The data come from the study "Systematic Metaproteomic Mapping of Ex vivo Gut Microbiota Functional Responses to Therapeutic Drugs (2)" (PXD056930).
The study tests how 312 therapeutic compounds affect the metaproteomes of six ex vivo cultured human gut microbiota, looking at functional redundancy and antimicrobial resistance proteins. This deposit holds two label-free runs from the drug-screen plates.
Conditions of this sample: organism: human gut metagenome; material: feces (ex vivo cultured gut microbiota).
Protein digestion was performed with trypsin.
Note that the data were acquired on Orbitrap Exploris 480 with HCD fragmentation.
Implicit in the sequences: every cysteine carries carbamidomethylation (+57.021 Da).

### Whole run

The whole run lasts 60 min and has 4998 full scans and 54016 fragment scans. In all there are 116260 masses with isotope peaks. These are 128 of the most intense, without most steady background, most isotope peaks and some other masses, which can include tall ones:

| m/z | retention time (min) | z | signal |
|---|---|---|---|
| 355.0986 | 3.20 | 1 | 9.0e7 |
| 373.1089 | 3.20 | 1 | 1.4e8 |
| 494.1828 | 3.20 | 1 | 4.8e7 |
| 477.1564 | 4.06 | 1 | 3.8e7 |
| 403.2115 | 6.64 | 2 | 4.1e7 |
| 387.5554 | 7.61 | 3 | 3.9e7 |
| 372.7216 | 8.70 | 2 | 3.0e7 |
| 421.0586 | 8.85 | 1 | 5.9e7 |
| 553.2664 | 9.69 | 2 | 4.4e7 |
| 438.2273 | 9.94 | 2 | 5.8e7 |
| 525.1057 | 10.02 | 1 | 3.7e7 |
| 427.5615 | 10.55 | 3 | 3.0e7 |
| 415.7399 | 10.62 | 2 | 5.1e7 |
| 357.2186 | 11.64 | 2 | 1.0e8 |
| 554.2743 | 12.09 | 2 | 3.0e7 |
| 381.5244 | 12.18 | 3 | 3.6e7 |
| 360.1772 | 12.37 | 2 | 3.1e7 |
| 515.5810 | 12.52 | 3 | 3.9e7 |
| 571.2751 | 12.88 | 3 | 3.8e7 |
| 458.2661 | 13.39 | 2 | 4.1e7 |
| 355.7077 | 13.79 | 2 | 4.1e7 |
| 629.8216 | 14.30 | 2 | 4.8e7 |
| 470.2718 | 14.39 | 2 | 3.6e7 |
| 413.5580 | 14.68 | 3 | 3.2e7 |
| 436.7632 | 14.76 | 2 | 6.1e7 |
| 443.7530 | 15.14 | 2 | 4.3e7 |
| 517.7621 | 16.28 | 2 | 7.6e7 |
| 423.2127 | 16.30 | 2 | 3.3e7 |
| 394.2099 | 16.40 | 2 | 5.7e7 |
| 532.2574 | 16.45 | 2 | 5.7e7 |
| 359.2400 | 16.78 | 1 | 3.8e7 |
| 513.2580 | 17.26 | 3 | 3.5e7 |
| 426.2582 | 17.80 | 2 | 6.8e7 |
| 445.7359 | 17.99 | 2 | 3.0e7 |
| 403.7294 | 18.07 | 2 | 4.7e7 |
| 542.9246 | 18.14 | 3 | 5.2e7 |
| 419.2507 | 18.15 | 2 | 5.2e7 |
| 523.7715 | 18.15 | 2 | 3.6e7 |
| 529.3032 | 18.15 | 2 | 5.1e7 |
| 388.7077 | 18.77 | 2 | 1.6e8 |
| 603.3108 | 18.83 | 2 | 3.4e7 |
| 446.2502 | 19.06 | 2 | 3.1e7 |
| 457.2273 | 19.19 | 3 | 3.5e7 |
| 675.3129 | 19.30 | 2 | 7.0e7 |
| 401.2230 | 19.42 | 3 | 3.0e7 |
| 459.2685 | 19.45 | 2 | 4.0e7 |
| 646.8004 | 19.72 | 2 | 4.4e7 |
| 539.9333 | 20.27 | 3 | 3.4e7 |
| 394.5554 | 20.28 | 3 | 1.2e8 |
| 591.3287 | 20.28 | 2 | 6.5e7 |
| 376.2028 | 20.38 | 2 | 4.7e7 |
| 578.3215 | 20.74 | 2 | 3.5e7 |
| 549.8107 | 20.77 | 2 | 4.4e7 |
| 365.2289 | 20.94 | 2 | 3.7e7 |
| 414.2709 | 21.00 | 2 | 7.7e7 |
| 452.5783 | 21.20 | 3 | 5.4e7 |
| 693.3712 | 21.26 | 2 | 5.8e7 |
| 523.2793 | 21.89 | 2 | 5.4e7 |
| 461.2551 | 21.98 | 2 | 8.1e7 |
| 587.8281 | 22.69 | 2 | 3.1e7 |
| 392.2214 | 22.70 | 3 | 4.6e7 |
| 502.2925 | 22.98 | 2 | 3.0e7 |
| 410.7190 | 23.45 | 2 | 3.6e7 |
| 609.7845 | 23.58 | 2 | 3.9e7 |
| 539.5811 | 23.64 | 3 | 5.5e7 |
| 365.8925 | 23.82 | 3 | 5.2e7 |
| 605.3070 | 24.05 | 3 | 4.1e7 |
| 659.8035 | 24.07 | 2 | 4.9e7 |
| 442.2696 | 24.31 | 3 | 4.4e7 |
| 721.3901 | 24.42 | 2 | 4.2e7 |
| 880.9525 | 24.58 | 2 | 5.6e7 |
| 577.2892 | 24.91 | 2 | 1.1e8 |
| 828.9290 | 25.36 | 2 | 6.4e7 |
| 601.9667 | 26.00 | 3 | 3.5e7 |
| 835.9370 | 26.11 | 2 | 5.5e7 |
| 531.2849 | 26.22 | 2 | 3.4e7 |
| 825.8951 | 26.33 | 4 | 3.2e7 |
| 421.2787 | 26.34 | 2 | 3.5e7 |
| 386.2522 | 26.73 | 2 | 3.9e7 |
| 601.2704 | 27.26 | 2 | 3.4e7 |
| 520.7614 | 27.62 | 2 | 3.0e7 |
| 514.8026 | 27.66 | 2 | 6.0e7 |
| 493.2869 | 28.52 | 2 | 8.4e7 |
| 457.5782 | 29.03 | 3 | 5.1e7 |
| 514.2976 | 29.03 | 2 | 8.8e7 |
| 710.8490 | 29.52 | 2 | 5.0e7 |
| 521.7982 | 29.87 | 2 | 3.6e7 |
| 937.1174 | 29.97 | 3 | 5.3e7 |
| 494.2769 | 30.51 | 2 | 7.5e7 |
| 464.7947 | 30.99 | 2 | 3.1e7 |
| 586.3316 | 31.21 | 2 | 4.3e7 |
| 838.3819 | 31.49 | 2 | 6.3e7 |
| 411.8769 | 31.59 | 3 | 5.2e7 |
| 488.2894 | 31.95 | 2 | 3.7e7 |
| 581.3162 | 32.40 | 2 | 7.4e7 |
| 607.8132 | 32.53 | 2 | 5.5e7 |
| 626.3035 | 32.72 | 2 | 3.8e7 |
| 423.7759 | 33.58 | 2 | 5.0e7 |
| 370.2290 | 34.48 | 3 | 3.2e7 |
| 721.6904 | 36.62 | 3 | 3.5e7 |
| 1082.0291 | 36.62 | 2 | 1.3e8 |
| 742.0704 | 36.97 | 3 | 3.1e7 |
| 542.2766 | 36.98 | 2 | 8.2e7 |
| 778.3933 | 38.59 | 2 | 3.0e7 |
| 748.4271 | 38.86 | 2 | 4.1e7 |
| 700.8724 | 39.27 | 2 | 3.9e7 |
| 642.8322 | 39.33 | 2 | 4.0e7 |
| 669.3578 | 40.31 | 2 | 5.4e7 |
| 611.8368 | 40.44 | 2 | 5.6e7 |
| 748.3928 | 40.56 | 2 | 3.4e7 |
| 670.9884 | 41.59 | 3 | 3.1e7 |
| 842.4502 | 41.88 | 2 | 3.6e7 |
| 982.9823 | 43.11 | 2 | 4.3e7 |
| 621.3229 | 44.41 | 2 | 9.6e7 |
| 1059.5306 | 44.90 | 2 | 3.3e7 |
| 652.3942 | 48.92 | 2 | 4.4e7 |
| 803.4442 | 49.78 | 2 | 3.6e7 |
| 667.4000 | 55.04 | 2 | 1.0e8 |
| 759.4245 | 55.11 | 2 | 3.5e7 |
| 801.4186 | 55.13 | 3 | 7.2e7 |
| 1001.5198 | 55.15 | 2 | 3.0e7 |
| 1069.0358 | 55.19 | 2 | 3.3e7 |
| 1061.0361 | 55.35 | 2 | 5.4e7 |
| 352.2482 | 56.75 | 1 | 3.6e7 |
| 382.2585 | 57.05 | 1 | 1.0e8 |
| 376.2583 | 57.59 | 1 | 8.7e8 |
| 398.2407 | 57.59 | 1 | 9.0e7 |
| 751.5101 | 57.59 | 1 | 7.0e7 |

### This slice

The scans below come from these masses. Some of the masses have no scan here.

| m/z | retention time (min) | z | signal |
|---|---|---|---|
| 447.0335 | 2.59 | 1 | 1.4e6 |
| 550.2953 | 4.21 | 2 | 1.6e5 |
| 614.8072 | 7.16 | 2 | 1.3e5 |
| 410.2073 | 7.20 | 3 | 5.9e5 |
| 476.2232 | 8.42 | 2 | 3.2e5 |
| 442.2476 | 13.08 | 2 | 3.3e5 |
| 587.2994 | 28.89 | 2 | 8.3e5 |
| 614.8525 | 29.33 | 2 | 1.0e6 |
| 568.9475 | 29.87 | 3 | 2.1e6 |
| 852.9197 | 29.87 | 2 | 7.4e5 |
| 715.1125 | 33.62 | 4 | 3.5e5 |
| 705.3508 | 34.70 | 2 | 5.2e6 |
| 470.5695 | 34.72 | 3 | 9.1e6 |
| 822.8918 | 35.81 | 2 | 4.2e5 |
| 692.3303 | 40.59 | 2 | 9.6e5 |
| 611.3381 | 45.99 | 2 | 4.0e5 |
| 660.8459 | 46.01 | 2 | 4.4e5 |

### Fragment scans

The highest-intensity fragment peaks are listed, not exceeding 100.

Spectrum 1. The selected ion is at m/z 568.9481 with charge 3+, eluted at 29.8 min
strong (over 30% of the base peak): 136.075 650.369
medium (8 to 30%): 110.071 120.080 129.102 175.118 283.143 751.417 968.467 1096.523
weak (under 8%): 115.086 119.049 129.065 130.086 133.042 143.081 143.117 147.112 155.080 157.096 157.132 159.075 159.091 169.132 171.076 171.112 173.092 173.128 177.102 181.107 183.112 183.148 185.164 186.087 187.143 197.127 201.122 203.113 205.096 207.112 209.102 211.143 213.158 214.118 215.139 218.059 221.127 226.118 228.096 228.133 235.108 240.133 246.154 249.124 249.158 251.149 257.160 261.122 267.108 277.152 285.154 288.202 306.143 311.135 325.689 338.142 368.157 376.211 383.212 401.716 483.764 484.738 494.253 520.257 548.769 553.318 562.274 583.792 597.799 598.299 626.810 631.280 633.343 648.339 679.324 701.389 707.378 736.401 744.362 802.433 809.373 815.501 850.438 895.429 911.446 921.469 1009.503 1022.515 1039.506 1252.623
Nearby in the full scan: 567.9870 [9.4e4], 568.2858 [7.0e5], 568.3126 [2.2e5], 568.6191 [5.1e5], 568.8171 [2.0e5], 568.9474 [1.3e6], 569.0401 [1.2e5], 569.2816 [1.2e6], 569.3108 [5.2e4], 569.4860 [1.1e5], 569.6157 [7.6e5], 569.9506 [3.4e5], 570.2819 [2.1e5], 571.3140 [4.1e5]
Call: AAYFGVGAGCTPGLHAR
Reliability: 0.99
Explained peaks: {"110.07": "Imm-H", "115.09": "a2", "120.08": "Imm-F", "129.07": "internal GA", "129.10": "internal GV-CO", "133.04": "Imm-C(cam)", "136.08": "Imm-Y", "143.08": "b2", "143.12": "internal GL-CO", "155.08": "internal PG", "157.10": "internal GV", "171.11": "internal GL", "175.12": "y1", "177.10": "internal FG-CO", "181.11": "internal HA-CO", "186.09": "internal GAG", "205.10": "internal FG", "207.11": "internal AY-CO", "209.10": "internal HA", "214.12": "internal GVG", "218.06": "internal GC", "228.13": "internal VGA", "235.11": "internal AY", "246.15": "y2", "251.15": "internal LH", "283.14": "internal YF-CO", "285.15": "internal GVGA", "306.14": "b3", "311.14": "internal YF", "325.69": "y6^2+", "368.16": "internal YFG", "376.21": "y7^2+", "383.21": "y3", "484.74": "y9^2+", "520.26": "y10^2+", "548.77": "y11^2+", "553.32": "y5", "598.30": "y12^2+", "626.81": "y13^2+", "633.34": "y6-NH3", "650.37": "y6", "751.42": "y7", "911.45": "y8", "968.47": "y9", "1039.51": "y10", "1096.52": "y11", "1252.62": "y13"}

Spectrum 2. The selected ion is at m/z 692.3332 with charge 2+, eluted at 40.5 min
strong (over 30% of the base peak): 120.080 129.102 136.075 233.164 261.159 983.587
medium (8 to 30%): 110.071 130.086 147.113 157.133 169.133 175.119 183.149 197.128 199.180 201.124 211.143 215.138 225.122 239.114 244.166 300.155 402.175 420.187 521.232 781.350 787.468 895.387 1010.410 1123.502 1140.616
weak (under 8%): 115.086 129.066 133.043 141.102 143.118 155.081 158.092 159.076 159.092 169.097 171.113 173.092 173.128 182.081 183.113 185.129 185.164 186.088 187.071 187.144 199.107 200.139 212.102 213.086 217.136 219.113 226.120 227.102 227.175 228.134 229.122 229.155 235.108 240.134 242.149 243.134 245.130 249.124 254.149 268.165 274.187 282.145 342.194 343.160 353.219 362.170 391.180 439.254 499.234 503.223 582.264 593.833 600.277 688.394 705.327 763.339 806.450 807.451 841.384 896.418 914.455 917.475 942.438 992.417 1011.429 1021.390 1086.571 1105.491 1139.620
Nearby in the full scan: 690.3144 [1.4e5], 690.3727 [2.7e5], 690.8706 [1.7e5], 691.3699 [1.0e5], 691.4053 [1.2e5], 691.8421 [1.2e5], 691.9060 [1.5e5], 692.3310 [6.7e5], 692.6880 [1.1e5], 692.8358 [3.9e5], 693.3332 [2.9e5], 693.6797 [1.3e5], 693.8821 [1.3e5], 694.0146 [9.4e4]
Call: FLLDNPYTHTY
Reliability: 0.99
Explained peaks: {"110.07": "Imm-H", "120.08": "Imm-F", "136.08": "Imm-Y", "182.08": "y1", "199.18": "internal LL-CO", "212.10": "internal NP", "227.18": "internal LL", "233.16": "a2", "239.11": "internal TH", "261.16": "b2", "343.16": "internal LDN", "362.17": "internal PYT", "391.18": "y6^2+", "402.18": "y3-H2O", "420.19": "y3", "503.22": "y4-H2O", "521.23": "y4", "600.28": "internal PYTHT", "763.34": "y6-H2O", "781.35": "y6", "895.39": "y7", "992.42": "y8-H2O", "1010.41": "y8", "1105.49": "y9-H2O", "1123.50": "y9"}

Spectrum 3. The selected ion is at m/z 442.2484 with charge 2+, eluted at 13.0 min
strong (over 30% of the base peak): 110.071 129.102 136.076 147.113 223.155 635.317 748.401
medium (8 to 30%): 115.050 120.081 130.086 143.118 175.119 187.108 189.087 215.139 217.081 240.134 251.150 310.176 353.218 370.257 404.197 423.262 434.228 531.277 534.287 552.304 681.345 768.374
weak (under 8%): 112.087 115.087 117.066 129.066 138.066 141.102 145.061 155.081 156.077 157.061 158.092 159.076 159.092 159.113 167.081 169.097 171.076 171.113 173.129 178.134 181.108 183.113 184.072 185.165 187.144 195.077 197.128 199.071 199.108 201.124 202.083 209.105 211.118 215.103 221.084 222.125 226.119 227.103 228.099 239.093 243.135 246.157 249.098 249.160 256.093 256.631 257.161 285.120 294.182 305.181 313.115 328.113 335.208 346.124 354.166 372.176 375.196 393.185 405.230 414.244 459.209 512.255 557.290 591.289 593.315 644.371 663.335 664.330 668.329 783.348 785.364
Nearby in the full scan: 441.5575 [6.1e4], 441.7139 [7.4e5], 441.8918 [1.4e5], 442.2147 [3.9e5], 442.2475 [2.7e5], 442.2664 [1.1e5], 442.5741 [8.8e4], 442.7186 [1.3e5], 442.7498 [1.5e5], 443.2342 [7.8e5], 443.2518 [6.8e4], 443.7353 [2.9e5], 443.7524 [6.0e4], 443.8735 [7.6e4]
Call: [Gln->pyro-Glu]-QKLPEGTK
Reliability: 0.98
Explained peaks: {"129.10": "y1-H2O", "130.09": "y1-NH3", "147.11": "y1", "209.11": "y4-NH3^2+", "222.13": "b2-H2O", "240.13": "b2", "305.18": "y3", "335.21": "b3-H2O", "353.22": "b3", "434.23": "y4", "531.28": "y5"}

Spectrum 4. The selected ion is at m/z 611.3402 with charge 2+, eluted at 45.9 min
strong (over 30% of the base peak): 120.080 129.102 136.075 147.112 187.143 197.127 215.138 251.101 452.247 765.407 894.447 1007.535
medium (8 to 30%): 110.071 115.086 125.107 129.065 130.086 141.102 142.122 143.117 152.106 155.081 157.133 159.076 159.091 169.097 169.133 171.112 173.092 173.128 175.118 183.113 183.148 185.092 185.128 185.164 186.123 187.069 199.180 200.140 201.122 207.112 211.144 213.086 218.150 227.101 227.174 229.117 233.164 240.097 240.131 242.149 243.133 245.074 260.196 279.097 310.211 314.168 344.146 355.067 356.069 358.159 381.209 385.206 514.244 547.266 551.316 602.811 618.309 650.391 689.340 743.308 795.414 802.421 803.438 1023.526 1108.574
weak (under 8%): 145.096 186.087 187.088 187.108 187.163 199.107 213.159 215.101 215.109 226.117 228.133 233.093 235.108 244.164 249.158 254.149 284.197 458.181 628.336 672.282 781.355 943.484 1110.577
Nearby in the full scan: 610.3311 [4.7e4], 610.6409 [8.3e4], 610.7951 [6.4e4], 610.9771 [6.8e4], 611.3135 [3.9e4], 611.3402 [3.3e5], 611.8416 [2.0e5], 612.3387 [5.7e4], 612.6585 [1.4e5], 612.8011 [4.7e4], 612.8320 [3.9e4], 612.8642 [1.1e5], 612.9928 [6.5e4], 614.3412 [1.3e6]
Call: LTLEDVVAYAK
Reliability: 0.99
Explained peaks: {"129.10": "y1-H2O", "130.09": "y1-NH3", "136.08": "Imm-Y", "147.11": "y1", "187.14": "a2", "197.13": "b2-H2O", "200.14": "y2-H2O", "201.12": "y2-NH3", "215.14": "b2", "218.15": "y2", "310.21": "b3-H2O", "314.17": "internal DVV", "344.15": "internal EDV", "358.16": "internal LED", "381.21": "y3", "385.21": "internal DVVA", "452.25": "y4", "551.32": "y5", "650.39": "y6", "765.41": "y7", "894.45": "y8", "1007.54": "y9", "1108.57": "y10"}

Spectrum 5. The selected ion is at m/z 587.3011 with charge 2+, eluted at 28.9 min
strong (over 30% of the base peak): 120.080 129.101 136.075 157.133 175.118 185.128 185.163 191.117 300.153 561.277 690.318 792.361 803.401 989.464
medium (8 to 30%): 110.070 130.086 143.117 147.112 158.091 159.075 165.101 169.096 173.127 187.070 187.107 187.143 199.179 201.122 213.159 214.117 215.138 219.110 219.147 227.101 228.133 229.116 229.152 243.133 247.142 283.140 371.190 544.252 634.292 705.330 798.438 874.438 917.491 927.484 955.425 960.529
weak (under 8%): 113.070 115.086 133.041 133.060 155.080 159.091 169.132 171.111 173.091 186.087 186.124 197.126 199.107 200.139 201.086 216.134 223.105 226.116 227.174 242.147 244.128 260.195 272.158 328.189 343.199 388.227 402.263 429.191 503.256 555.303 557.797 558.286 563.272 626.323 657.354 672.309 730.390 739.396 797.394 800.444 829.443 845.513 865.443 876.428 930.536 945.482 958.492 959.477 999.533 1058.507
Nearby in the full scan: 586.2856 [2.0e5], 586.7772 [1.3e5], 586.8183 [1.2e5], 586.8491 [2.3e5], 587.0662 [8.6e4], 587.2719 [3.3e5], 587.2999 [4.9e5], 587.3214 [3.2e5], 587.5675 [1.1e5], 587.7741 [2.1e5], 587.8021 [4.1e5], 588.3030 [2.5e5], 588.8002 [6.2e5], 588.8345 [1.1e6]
Call: ALDALEPAMSR
Reliability: 0.99
Explained peaks: {"157.13": "a2", "158.09": "y1-NH3", "175.12": "y1", "185.13": "b2", "272.16": "a3", "300.15": "b3", "371.19": "b4", "544.25": "y5-NH3", "561.28": "y5", "672.31": "y6-H2O", "690.32": "y6", "803.40": "y7", "874.44": "y8", "989.46": "y9"}

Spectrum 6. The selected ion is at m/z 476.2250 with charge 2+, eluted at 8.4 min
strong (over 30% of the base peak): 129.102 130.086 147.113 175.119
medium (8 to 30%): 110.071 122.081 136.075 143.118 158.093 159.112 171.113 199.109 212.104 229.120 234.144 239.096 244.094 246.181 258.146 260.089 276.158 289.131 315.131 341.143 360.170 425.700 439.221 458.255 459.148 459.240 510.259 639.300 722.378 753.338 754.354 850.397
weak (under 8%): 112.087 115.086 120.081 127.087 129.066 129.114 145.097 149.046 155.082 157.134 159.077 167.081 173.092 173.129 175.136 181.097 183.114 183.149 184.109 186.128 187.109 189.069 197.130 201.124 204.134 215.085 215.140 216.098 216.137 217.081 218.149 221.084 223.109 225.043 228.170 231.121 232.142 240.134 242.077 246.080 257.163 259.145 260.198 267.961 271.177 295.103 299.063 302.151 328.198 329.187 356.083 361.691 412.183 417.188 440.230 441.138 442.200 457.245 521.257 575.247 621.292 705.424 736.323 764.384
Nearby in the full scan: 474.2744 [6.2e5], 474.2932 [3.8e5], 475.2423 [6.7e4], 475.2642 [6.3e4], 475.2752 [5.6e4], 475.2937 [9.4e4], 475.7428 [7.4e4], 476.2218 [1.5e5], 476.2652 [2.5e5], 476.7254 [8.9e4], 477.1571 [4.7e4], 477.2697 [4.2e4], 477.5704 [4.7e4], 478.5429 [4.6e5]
Call: TPNEAYEK
Reliability: 0.99
Explained peaks: {"129.10": "y1-H2O", "130.09": "y1-NH3", "136.08": "Imm-Y", "147.11": "y1", "171.11": "a2", "181.10": "b2-H2O", "199.11": "b2", "258.15": "y2-H2O", "276.16": "y2", "315.13": "internal NEA", "412.18": "internal PNEA", "417.19": "y7-NH3^2+", "425.70": "y7^2+", "439.22": "y3", "442.20": "b4", "510.26": "y4", "575.25": "internal PNEAY", "621.29": "y5-H2O", "639.30": "y5", "736.32": "y6-NH3", "753.34": "y6", "850.40": "y7"}

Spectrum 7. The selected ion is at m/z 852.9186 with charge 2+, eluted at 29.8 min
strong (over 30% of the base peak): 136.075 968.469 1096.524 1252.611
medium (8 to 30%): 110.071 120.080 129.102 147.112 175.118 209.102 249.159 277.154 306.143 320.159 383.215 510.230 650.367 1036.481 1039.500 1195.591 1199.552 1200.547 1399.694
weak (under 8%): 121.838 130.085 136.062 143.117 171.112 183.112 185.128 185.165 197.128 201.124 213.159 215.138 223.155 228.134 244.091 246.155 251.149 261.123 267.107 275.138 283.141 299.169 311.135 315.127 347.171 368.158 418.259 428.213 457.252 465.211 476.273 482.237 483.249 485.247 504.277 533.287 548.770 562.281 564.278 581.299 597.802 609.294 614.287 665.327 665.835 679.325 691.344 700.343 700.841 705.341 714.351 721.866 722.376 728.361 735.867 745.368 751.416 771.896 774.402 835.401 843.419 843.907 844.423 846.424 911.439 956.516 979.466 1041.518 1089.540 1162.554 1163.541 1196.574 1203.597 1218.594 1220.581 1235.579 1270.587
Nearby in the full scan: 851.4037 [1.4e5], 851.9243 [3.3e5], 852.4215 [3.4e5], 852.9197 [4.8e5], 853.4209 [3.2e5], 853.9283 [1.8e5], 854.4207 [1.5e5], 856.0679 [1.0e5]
The same neutral mass as scan 1, in a different charge state and at about the same time. Recurring here: that scan's y6, y7, y8, y9, y10, y11, y11^2+ and y13.
Call: AAYFGVGAGCTPGLHAR
Reliability: 0.99
Explained peaks: {"110.07": "Imm-H", "120.08": "Imm-F", "136.08": "Imm-Y", "143.12": "internal GL-CO", "171.11": "internal GL", "175.12": "y1", "209.10": "internal HA", "223.16": "internal LH-CO", "228.13": "internal VGA", "246.16": "y2", "251.15": "internal LH", "283.14": "internal YF-CO", "306.14": "b3", "311.14": "internal YF", "368.16": "internal YFG", "383.22": "y3", "482.24": "a5", "510.23": "b5", "548.77": "y11^2+", "609.29": "b6", "650.37": "y6", "691.34": "y14-H2O^2+", "700.34": "y14^2+", "700.84": "y14^2+ M+1", "751.42": "y7", "843.91": "precursor-H2O^2+", "911.44": "y8", "968.47": "y9", "1039.50": "y10", "1096.52": "y11", "1195.59": "y12", "1235.58": "y13-NH3", "1252.61": "y13", "1399.69": "y14"}

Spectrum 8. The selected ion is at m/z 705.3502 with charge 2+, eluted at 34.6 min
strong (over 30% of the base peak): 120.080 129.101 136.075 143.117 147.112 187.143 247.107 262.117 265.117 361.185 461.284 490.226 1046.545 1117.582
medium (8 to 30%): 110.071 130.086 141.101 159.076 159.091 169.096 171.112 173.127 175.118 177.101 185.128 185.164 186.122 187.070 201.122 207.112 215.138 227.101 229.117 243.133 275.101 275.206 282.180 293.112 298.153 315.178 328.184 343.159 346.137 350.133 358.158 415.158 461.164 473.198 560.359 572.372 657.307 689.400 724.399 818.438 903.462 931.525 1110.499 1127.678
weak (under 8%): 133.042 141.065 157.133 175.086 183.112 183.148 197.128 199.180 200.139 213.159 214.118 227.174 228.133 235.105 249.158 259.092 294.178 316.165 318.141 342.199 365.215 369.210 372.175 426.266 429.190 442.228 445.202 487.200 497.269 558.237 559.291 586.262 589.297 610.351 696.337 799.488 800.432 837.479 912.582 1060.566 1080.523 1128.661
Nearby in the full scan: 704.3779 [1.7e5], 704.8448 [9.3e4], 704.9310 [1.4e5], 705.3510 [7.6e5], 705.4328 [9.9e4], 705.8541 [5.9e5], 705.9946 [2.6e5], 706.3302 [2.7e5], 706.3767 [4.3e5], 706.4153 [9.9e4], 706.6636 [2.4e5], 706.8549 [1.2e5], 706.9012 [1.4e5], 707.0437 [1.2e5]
Call: EYADLEEVWKK
Reliability: 0.99
Explained peaks: {"129.10": "y1-H2O", "130.09": "y1-NH3", "136.08": "Imm-Y", "147.11": "y1", "159.09": "Imm-W", "265.12": "a2", "275.10": "b2-H2O", "275.21": "y2", "293.11": "b2", "346.14": "b3-H2O", "350.13": "internal YAD", "358.16": "internal DLE", "372.18": "internal LEE", "461.16": "b4-H2O", "461.28": "y3", "487.20": "internal DLEE", "559.29": "y9^2+", "560.36": "y4", "689.40": "y5", "696.34": "precursor-H2O^2+", "800.43": "y6-H2O", "818.44": "y6", "931.53": "y7", "1046.55": "y8", "1117.58": "y9"}

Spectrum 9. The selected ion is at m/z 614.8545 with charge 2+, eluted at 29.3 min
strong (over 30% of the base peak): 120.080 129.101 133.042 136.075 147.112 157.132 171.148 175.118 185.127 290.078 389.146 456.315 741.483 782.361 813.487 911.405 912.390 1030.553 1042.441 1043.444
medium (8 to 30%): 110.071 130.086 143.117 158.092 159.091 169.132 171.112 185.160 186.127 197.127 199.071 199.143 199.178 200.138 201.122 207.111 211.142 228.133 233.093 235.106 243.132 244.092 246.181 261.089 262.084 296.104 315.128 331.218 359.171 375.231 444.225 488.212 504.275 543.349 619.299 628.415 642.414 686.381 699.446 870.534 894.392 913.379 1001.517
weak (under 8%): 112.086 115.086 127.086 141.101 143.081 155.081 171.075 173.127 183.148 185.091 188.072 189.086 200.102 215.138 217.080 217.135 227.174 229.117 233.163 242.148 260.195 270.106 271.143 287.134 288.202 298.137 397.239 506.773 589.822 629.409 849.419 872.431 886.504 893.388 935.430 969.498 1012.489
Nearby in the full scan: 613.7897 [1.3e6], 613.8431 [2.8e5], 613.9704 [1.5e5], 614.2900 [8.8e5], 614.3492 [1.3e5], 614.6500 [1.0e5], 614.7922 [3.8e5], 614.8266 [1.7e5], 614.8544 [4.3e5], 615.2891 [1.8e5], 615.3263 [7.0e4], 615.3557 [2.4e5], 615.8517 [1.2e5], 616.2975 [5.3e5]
Call: VVCEVVSPLVK
Reliability: 0.99
Explained peaks: {"129.10": "y1-H2O", "130.09": "y1-NH3", "133.04": "Imm-C(cam)", "147.11": "y1", "171.15": "a2", "199.14": "b2", "246.18": "y2", "359.17": "b3", "456.32": "y4", "488.21": "b4", "506.77": "y9-H2O^2+", "543.35": "y5", "642.41": "y6", "741.48": "y7", "1030.55": "y9"}
Likely interfering peptide: ALMEYDESLR, 2+, precursor 613.79. Ions: y1 175.12, b2 185.13, y2 288.20, y3 375.23, y4 504.28, y5 619.30, y6 782.36, y7 911.41, y8 1042.44

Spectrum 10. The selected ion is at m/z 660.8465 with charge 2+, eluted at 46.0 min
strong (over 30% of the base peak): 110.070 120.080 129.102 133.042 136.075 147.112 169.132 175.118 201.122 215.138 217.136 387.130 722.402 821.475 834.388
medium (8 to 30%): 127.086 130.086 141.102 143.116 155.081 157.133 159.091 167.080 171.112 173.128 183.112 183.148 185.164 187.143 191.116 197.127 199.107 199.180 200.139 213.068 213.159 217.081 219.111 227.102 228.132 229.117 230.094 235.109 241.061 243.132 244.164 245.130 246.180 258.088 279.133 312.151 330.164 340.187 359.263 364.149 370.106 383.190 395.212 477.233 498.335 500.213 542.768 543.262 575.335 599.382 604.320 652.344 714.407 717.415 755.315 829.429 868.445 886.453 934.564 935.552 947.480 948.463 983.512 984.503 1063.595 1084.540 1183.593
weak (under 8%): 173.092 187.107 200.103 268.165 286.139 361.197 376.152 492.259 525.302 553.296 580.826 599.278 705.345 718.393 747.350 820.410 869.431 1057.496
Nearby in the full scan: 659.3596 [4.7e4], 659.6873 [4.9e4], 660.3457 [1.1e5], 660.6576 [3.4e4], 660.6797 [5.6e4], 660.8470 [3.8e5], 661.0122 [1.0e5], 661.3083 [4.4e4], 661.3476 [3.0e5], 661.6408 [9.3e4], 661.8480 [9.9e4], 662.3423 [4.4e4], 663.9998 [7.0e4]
Call: CPELVFSELVK
Reliability: 0.99
Explained peaks: {"120.08": "Imm-F", "129.10": "y1-H2O", "130.09": "y1-NH3", "133.04": "a1", "147.11": "y1", "230.09": "a2", "246.18": "y2", "258.09": "b2", "312.15": "internal SEL-H2O", "330.16": "internal SEL", "340.19": "internal PEL", "359.26": "y3", "364.15": "internal FSE", "387.13": "b3", "477.23": "internal FSEL", "500.21": "b4", "575.34": "y5", "580.83": "y10^2+", "599.28": "b5", "722.40": "y6", "821.48": "y7", "1057.50": "b9-H2O", "1063.60": "y9"}

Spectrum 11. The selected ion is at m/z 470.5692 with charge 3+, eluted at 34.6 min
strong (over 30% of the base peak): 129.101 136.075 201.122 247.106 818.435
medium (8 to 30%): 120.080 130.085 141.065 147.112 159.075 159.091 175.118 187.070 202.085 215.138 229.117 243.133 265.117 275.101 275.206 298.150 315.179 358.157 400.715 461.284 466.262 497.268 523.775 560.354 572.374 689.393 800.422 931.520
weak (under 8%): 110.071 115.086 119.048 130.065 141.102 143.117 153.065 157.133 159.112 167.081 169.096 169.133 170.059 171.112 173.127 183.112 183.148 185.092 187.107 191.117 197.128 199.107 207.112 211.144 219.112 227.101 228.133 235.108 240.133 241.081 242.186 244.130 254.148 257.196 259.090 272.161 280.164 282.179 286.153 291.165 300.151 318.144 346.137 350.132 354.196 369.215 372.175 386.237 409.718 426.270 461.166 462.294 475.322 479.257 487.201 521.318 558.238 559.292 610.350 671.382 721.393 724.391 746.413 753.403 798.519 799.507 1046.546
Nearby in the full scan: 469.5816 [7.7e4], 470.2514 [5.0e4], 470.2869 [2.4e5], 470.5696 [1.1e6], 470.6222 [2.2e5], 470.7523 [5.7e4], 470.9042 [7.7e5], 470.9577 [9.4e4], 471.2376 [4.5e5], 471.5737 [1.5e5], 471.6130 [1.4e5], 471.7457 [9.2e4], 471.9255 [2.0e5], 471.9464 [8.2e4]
Same neutral mass as scan 8, at another charge and at about the same time. The peaks in common include scan 8's y2, y3, y4, y5, y6, y7, y8 and y9^2+.
Call: EYADLEEVWKK
Reliability: 0.99
Explained peaks: {"129.10": "y1-H2O", "130.09": "y1-NH3", "136.08": "Imm-Y", "147.11": "y1", "159.09": "Imm-W", "257.20": "y2-H2O", "265.12": "a2", "275.10": "b2-H2O", "275.21": "y2", "300.15": "internal ADL", "346.14": "b3-H2O", "350.13": "internal YAD", "358.16": "internal DLE", "372.18": "internal LEE", "400.72": "y6-H2O^2+", "409.72": "y6^2+", "461.17": "b4-H2O", "461.28": "y3", "466.26": "y7^2+", "487.20": "internal DLEE", "523.78": "y8^2+", "559.29": "y9^2+", "560.35": "y4", "671.38": "y5-H2O", "689.39": "y5", "800.42": "y6-H2O", "818.44": "y6", "931.52": "y7", "1046.55": "y8"}

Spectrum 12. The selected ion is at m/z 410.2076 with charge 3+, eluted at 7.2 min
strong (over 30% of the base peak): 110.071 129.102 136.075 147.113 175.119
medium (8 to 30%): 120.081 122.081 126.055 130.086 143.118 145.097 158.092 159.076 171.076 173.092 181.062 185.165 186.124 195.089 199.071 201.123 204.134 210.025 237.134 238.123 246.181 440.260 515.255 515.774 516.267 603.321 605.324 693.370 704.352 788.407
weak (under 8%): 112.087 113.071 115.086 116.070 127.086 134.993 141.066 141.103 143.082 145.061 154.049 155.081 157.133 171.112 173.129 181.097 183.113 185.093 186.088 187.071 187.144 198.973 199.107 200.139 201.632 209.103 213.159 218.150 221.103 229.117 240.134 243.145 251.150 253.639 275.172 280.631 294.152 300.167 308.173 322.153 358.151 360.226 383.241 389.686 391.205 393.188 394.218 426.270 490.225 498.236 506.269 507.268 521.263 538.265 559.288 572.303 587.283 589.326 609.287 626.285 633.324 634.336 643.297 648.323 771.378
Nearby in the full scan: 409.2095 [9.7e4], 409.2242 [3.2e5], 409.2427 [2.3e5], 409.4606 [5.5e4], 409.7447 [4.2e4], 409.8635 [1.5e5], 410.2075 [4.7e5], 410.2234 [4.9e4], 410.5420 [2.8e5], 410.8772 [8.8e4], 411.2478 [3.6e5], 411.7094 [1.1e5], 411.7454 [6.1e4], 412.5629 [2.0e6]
Call: [Gln->pyro-Glu]-QSGGKGQYGHVK
Reliability: 0.99
Explained peaks: {"110.07": "Imm-H", "129.10": "y1-H2O", "130.09": "y1-NH3", "136.08": "Imm-Y", "147.11": "y1", "171.08": "a2", "181.06": "b2-H2O", "199.07": "b2", "243.15": "internal GGK", "246.18": "y2", "300.17": "internal GGKG", "358.15": "internal YGH", "383.24": "y3", "440.26": "y4", "498.24": "b6", "507.27": "y10-NH3^2+", "515.77": "y10^2+", "559.29": "y11^2+", "603.32": "y5", "626.29": "b7", "771.38": "y7-NH3", "788.41": "y7"}

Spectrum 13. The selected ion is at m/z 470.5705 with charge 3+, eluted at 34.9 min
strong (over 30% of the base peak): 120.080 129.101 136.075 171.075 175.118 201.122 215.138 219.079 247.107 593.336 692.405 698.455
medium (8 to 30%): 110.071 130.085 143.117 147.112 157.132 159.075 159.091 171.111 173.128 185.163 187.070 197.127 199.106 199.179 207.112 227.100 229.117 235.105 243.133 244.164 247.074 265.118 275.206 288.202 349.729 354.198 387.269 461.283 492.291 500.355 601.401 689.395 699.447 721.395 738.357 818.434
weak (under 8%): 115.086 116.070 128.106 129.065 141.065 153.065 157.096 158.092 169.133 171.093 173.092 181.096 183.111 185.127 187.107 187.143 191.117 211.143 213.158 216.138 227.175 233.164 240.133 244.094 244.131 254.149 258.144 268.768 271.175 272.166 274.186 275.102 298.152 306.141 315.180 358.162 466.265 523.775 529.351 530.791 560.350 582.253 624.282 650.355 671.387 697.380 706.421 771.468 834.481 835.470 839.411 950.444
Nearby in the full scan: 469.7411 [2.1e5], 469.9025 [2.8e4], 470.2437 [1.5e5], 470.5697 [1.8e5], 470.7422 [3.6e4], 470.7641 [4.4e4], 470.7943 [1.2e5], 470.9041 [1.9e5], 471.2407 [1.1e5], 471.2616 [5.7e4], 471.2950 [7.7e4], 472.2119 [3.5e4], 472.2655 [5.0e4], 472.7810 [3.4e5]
The same neutral mass as scan 8, in a different charge state and at about the same time. Shared peaks include scan 8's y1, y2, y3, y4, y5 and y6.
Call: EYADLEEVWKK
Reliability: 0.99
Explained peaks: {"129.10": "y1-H2O", "130.09": "y1-NH3", "136.08": "Imm-Y", "147.11": "y1", "159.09": "Imm-W", "265.12": "a2", "272.17": "y4-NH3^2+", "275.10": "b2-H2O", "275.21": "y2", "461.28": "y3", "466.27": "y7^2+", "523.78": "y8^2+", "560.35": "y4", "671.39": "y5-H2O", "689.40": "y5", "818.43": "y6"}

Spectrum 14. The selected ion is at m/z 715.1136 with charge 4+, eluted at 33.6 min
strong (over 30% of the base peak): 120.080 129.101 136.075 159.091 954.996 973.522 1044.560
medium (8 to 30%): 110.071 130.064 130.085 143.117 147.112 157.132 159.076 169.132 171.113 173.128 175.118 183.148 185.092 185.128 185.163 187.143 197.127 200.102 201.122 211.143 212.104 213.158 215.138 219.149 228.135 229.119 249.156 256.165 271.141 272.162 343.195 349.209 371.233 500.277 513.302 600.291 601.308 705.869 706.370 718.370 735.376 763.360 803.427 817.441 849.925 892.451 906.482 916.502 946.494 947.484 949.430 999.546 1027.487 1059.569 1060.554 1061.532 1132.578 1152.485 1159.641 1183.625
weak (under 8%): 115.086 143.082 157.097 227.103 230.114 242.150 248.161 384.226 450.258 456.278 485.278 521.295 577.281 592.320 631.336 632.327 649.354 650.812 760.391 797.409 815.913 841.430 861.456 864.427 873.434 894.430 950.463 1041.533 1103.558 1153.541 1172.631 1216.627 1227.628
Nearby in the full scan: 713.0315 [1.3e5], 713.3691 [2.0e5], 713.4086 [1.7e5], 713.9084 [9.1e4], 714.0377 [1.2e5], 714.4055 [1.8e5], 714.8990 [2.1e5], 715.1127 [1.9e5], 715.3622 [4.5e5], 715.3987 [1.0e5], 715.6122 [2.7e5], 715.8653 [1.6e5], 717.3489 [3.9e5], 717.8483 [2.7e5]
Call: KVDAADYWPIHRPAPTFDQQATTTK
Reliability: 0.99
Explained peaks: {"110.07": "Imm-H", "120.08": "Imm-F", "129.10": "y1-H2O", "130.09": "y1-NH3", "136.08": "Imm-Y", "147.11": "y1", "159.09": "Imm-W", "211.14": "b2-NH3", "248.16": "y2", "343.20": "b3", "349.21": "y3", "450.26": "y4", "485.28": "b5", "521.30": "y5", "600.29": "b6", "631.34": "y6-H2O", "632.33": "y6-NH3", "649.35": "y6", "718.37": "b12-NH3^2+", "760.39": "y7-NH3", "763.36": "b7", "841.43": "y15-NH3^2+", "849.93": "y15^2+", "892.45": "y8", "906.48": "y16^2+", "946.49": "y17-NH3^2+", "949.43": "b8", "955.00": "y17^2+"}

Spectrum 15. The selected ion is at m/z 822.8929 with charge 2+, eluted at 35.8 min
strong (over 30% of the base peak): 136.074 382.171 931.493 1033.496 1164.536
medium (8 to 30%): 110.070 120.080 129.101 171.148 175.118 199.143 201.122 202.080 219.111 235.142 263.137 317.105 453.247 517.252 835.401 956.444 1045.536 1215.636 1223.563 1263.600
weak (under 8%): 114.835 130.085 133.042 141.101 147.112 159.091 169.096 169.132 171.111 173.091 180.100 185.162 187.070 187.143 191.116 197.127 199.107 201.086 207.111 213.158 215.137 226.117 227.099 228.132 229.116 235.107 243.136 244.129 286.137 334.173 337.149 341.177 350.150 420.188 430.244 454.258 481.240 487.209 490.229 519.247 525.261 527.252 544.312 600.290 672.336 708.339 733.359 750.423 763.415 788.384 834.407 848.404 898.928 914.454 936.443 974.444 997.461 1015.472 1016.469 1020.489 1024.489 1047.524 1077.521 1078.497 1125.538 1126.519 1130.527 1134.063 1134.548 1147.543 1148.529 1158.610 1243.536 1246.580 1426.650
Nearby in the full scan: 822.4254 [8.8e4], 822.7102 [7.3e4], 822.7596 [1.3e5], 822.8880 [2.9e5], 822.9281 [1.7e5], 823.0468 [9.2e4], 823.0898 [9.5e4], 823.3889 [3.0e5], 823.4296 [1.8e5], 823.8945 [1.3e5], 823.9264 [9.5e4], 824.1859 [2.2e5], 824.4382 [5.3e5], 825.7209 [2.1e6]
Call: FAYVMPTYQNPTGR
Reliability: 0.99
Explained peaks: {"120.08": "Imm-F", "136.07": "Imm-Y", "171.11": "internal PT-CO", "175.12": "y1", "191.12": "a2", "199.11": "internal PT", "207.11": "internal AY-CO", "219.11": "b2", "235.11": "internal AY", "235.14": "internal YV-CO", "263.14": "internal YV", "334.17": "internal AYV", "382.17": "b3", "453.25": "a4", "481.24": "b4", "517.25": "y9^2+", "527.25": "y5-NH3", "672.34": "y6", "835.40": "y7", "936.44": "y8", "1016.47": "y9-NH3", "1033.50": "y9", "1164.54": "y10", "1246.58": "y11-NH3", "1263.60": "y11"}
Likely interfering peptide: NSDLGLNPATSGMVIR, 2+, precursor 822.93. Ions: b2 202.08, b3 317.11, b5 487.21, b6 600.29, y9 931.49, y10 1045.54, y12 1215.64

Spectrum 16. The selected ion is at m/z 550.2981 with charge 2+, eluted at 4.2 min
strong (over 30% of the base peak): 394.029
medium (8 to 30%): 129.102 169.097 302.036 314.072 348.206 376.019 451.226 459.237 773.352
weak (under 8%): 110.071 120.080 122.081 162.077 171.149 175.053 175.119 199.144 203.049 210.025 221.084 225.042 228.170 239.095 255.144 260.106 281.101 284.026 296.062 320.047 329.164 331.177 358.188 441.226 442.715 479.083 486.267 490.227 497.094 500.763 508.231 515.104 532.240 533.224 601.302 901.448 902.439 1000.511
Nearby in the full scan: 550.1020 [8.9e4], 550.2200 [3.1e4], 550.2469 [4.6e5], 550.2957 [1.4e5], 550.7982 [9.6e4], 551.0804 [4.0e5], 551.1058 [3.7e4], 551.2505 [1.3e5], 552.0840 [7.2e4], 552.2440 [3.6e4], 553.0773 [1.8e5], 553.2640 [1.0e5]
Call: VVKGDNNTPR
Reliability: 0.90
Explained peaks: {"171.15": "a2", "175.12": "y1", "199.14": "b2", "255.14": "y2-NH3", "442.72": "y8-NH3^2+", "451.23": "y8^2+", "500.76": "y9^2+", "601.30": "y5", "773.35": "y7", "901.45": "y8", "1000.51": "y9"}

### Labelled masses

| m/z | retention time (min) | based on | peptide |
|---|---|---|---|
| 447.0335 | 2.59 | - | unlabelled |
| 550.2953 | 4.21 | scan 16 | VVKGDNNTPR |
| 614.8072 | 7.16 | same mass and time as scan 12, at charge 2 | [Gln->pyro-Glu]-QSGGKGQYGHVK |
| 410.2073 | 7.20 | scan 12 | [Gln->pyro-Glu]-QSGGKGQYGHVK |
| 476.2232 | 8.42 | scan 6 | TPNEAYEK |
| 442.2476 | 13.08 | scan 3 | [Gln->pyro-Glu]-QKLPEGTK |
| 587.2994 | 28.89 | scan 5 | ALDALEPAMSR |
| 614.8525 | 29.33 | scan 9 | VVCEVVSPLVK |
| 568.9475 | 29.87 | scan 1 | AAYFGVGAGCTPGLHAR |
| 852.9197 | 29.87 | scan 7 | AAYFGVGAGCTPGLHAR |
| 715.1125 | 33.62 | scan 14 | KVDAADYWPIHRPAPTFDQQATTTK |
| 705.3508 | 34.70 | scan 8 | EYADLEEVWKK |
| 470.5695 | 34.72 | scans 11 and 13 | EYADLEEVWKK |
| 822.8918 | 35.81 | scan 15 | FAYVMPTYQNPTGR |
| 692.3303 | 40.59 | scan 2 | FLLDNPYTHTY |
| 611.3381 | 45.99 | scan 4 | LTLEDVVAYAK |
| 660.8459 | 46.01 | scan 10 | CPELVFSELVK |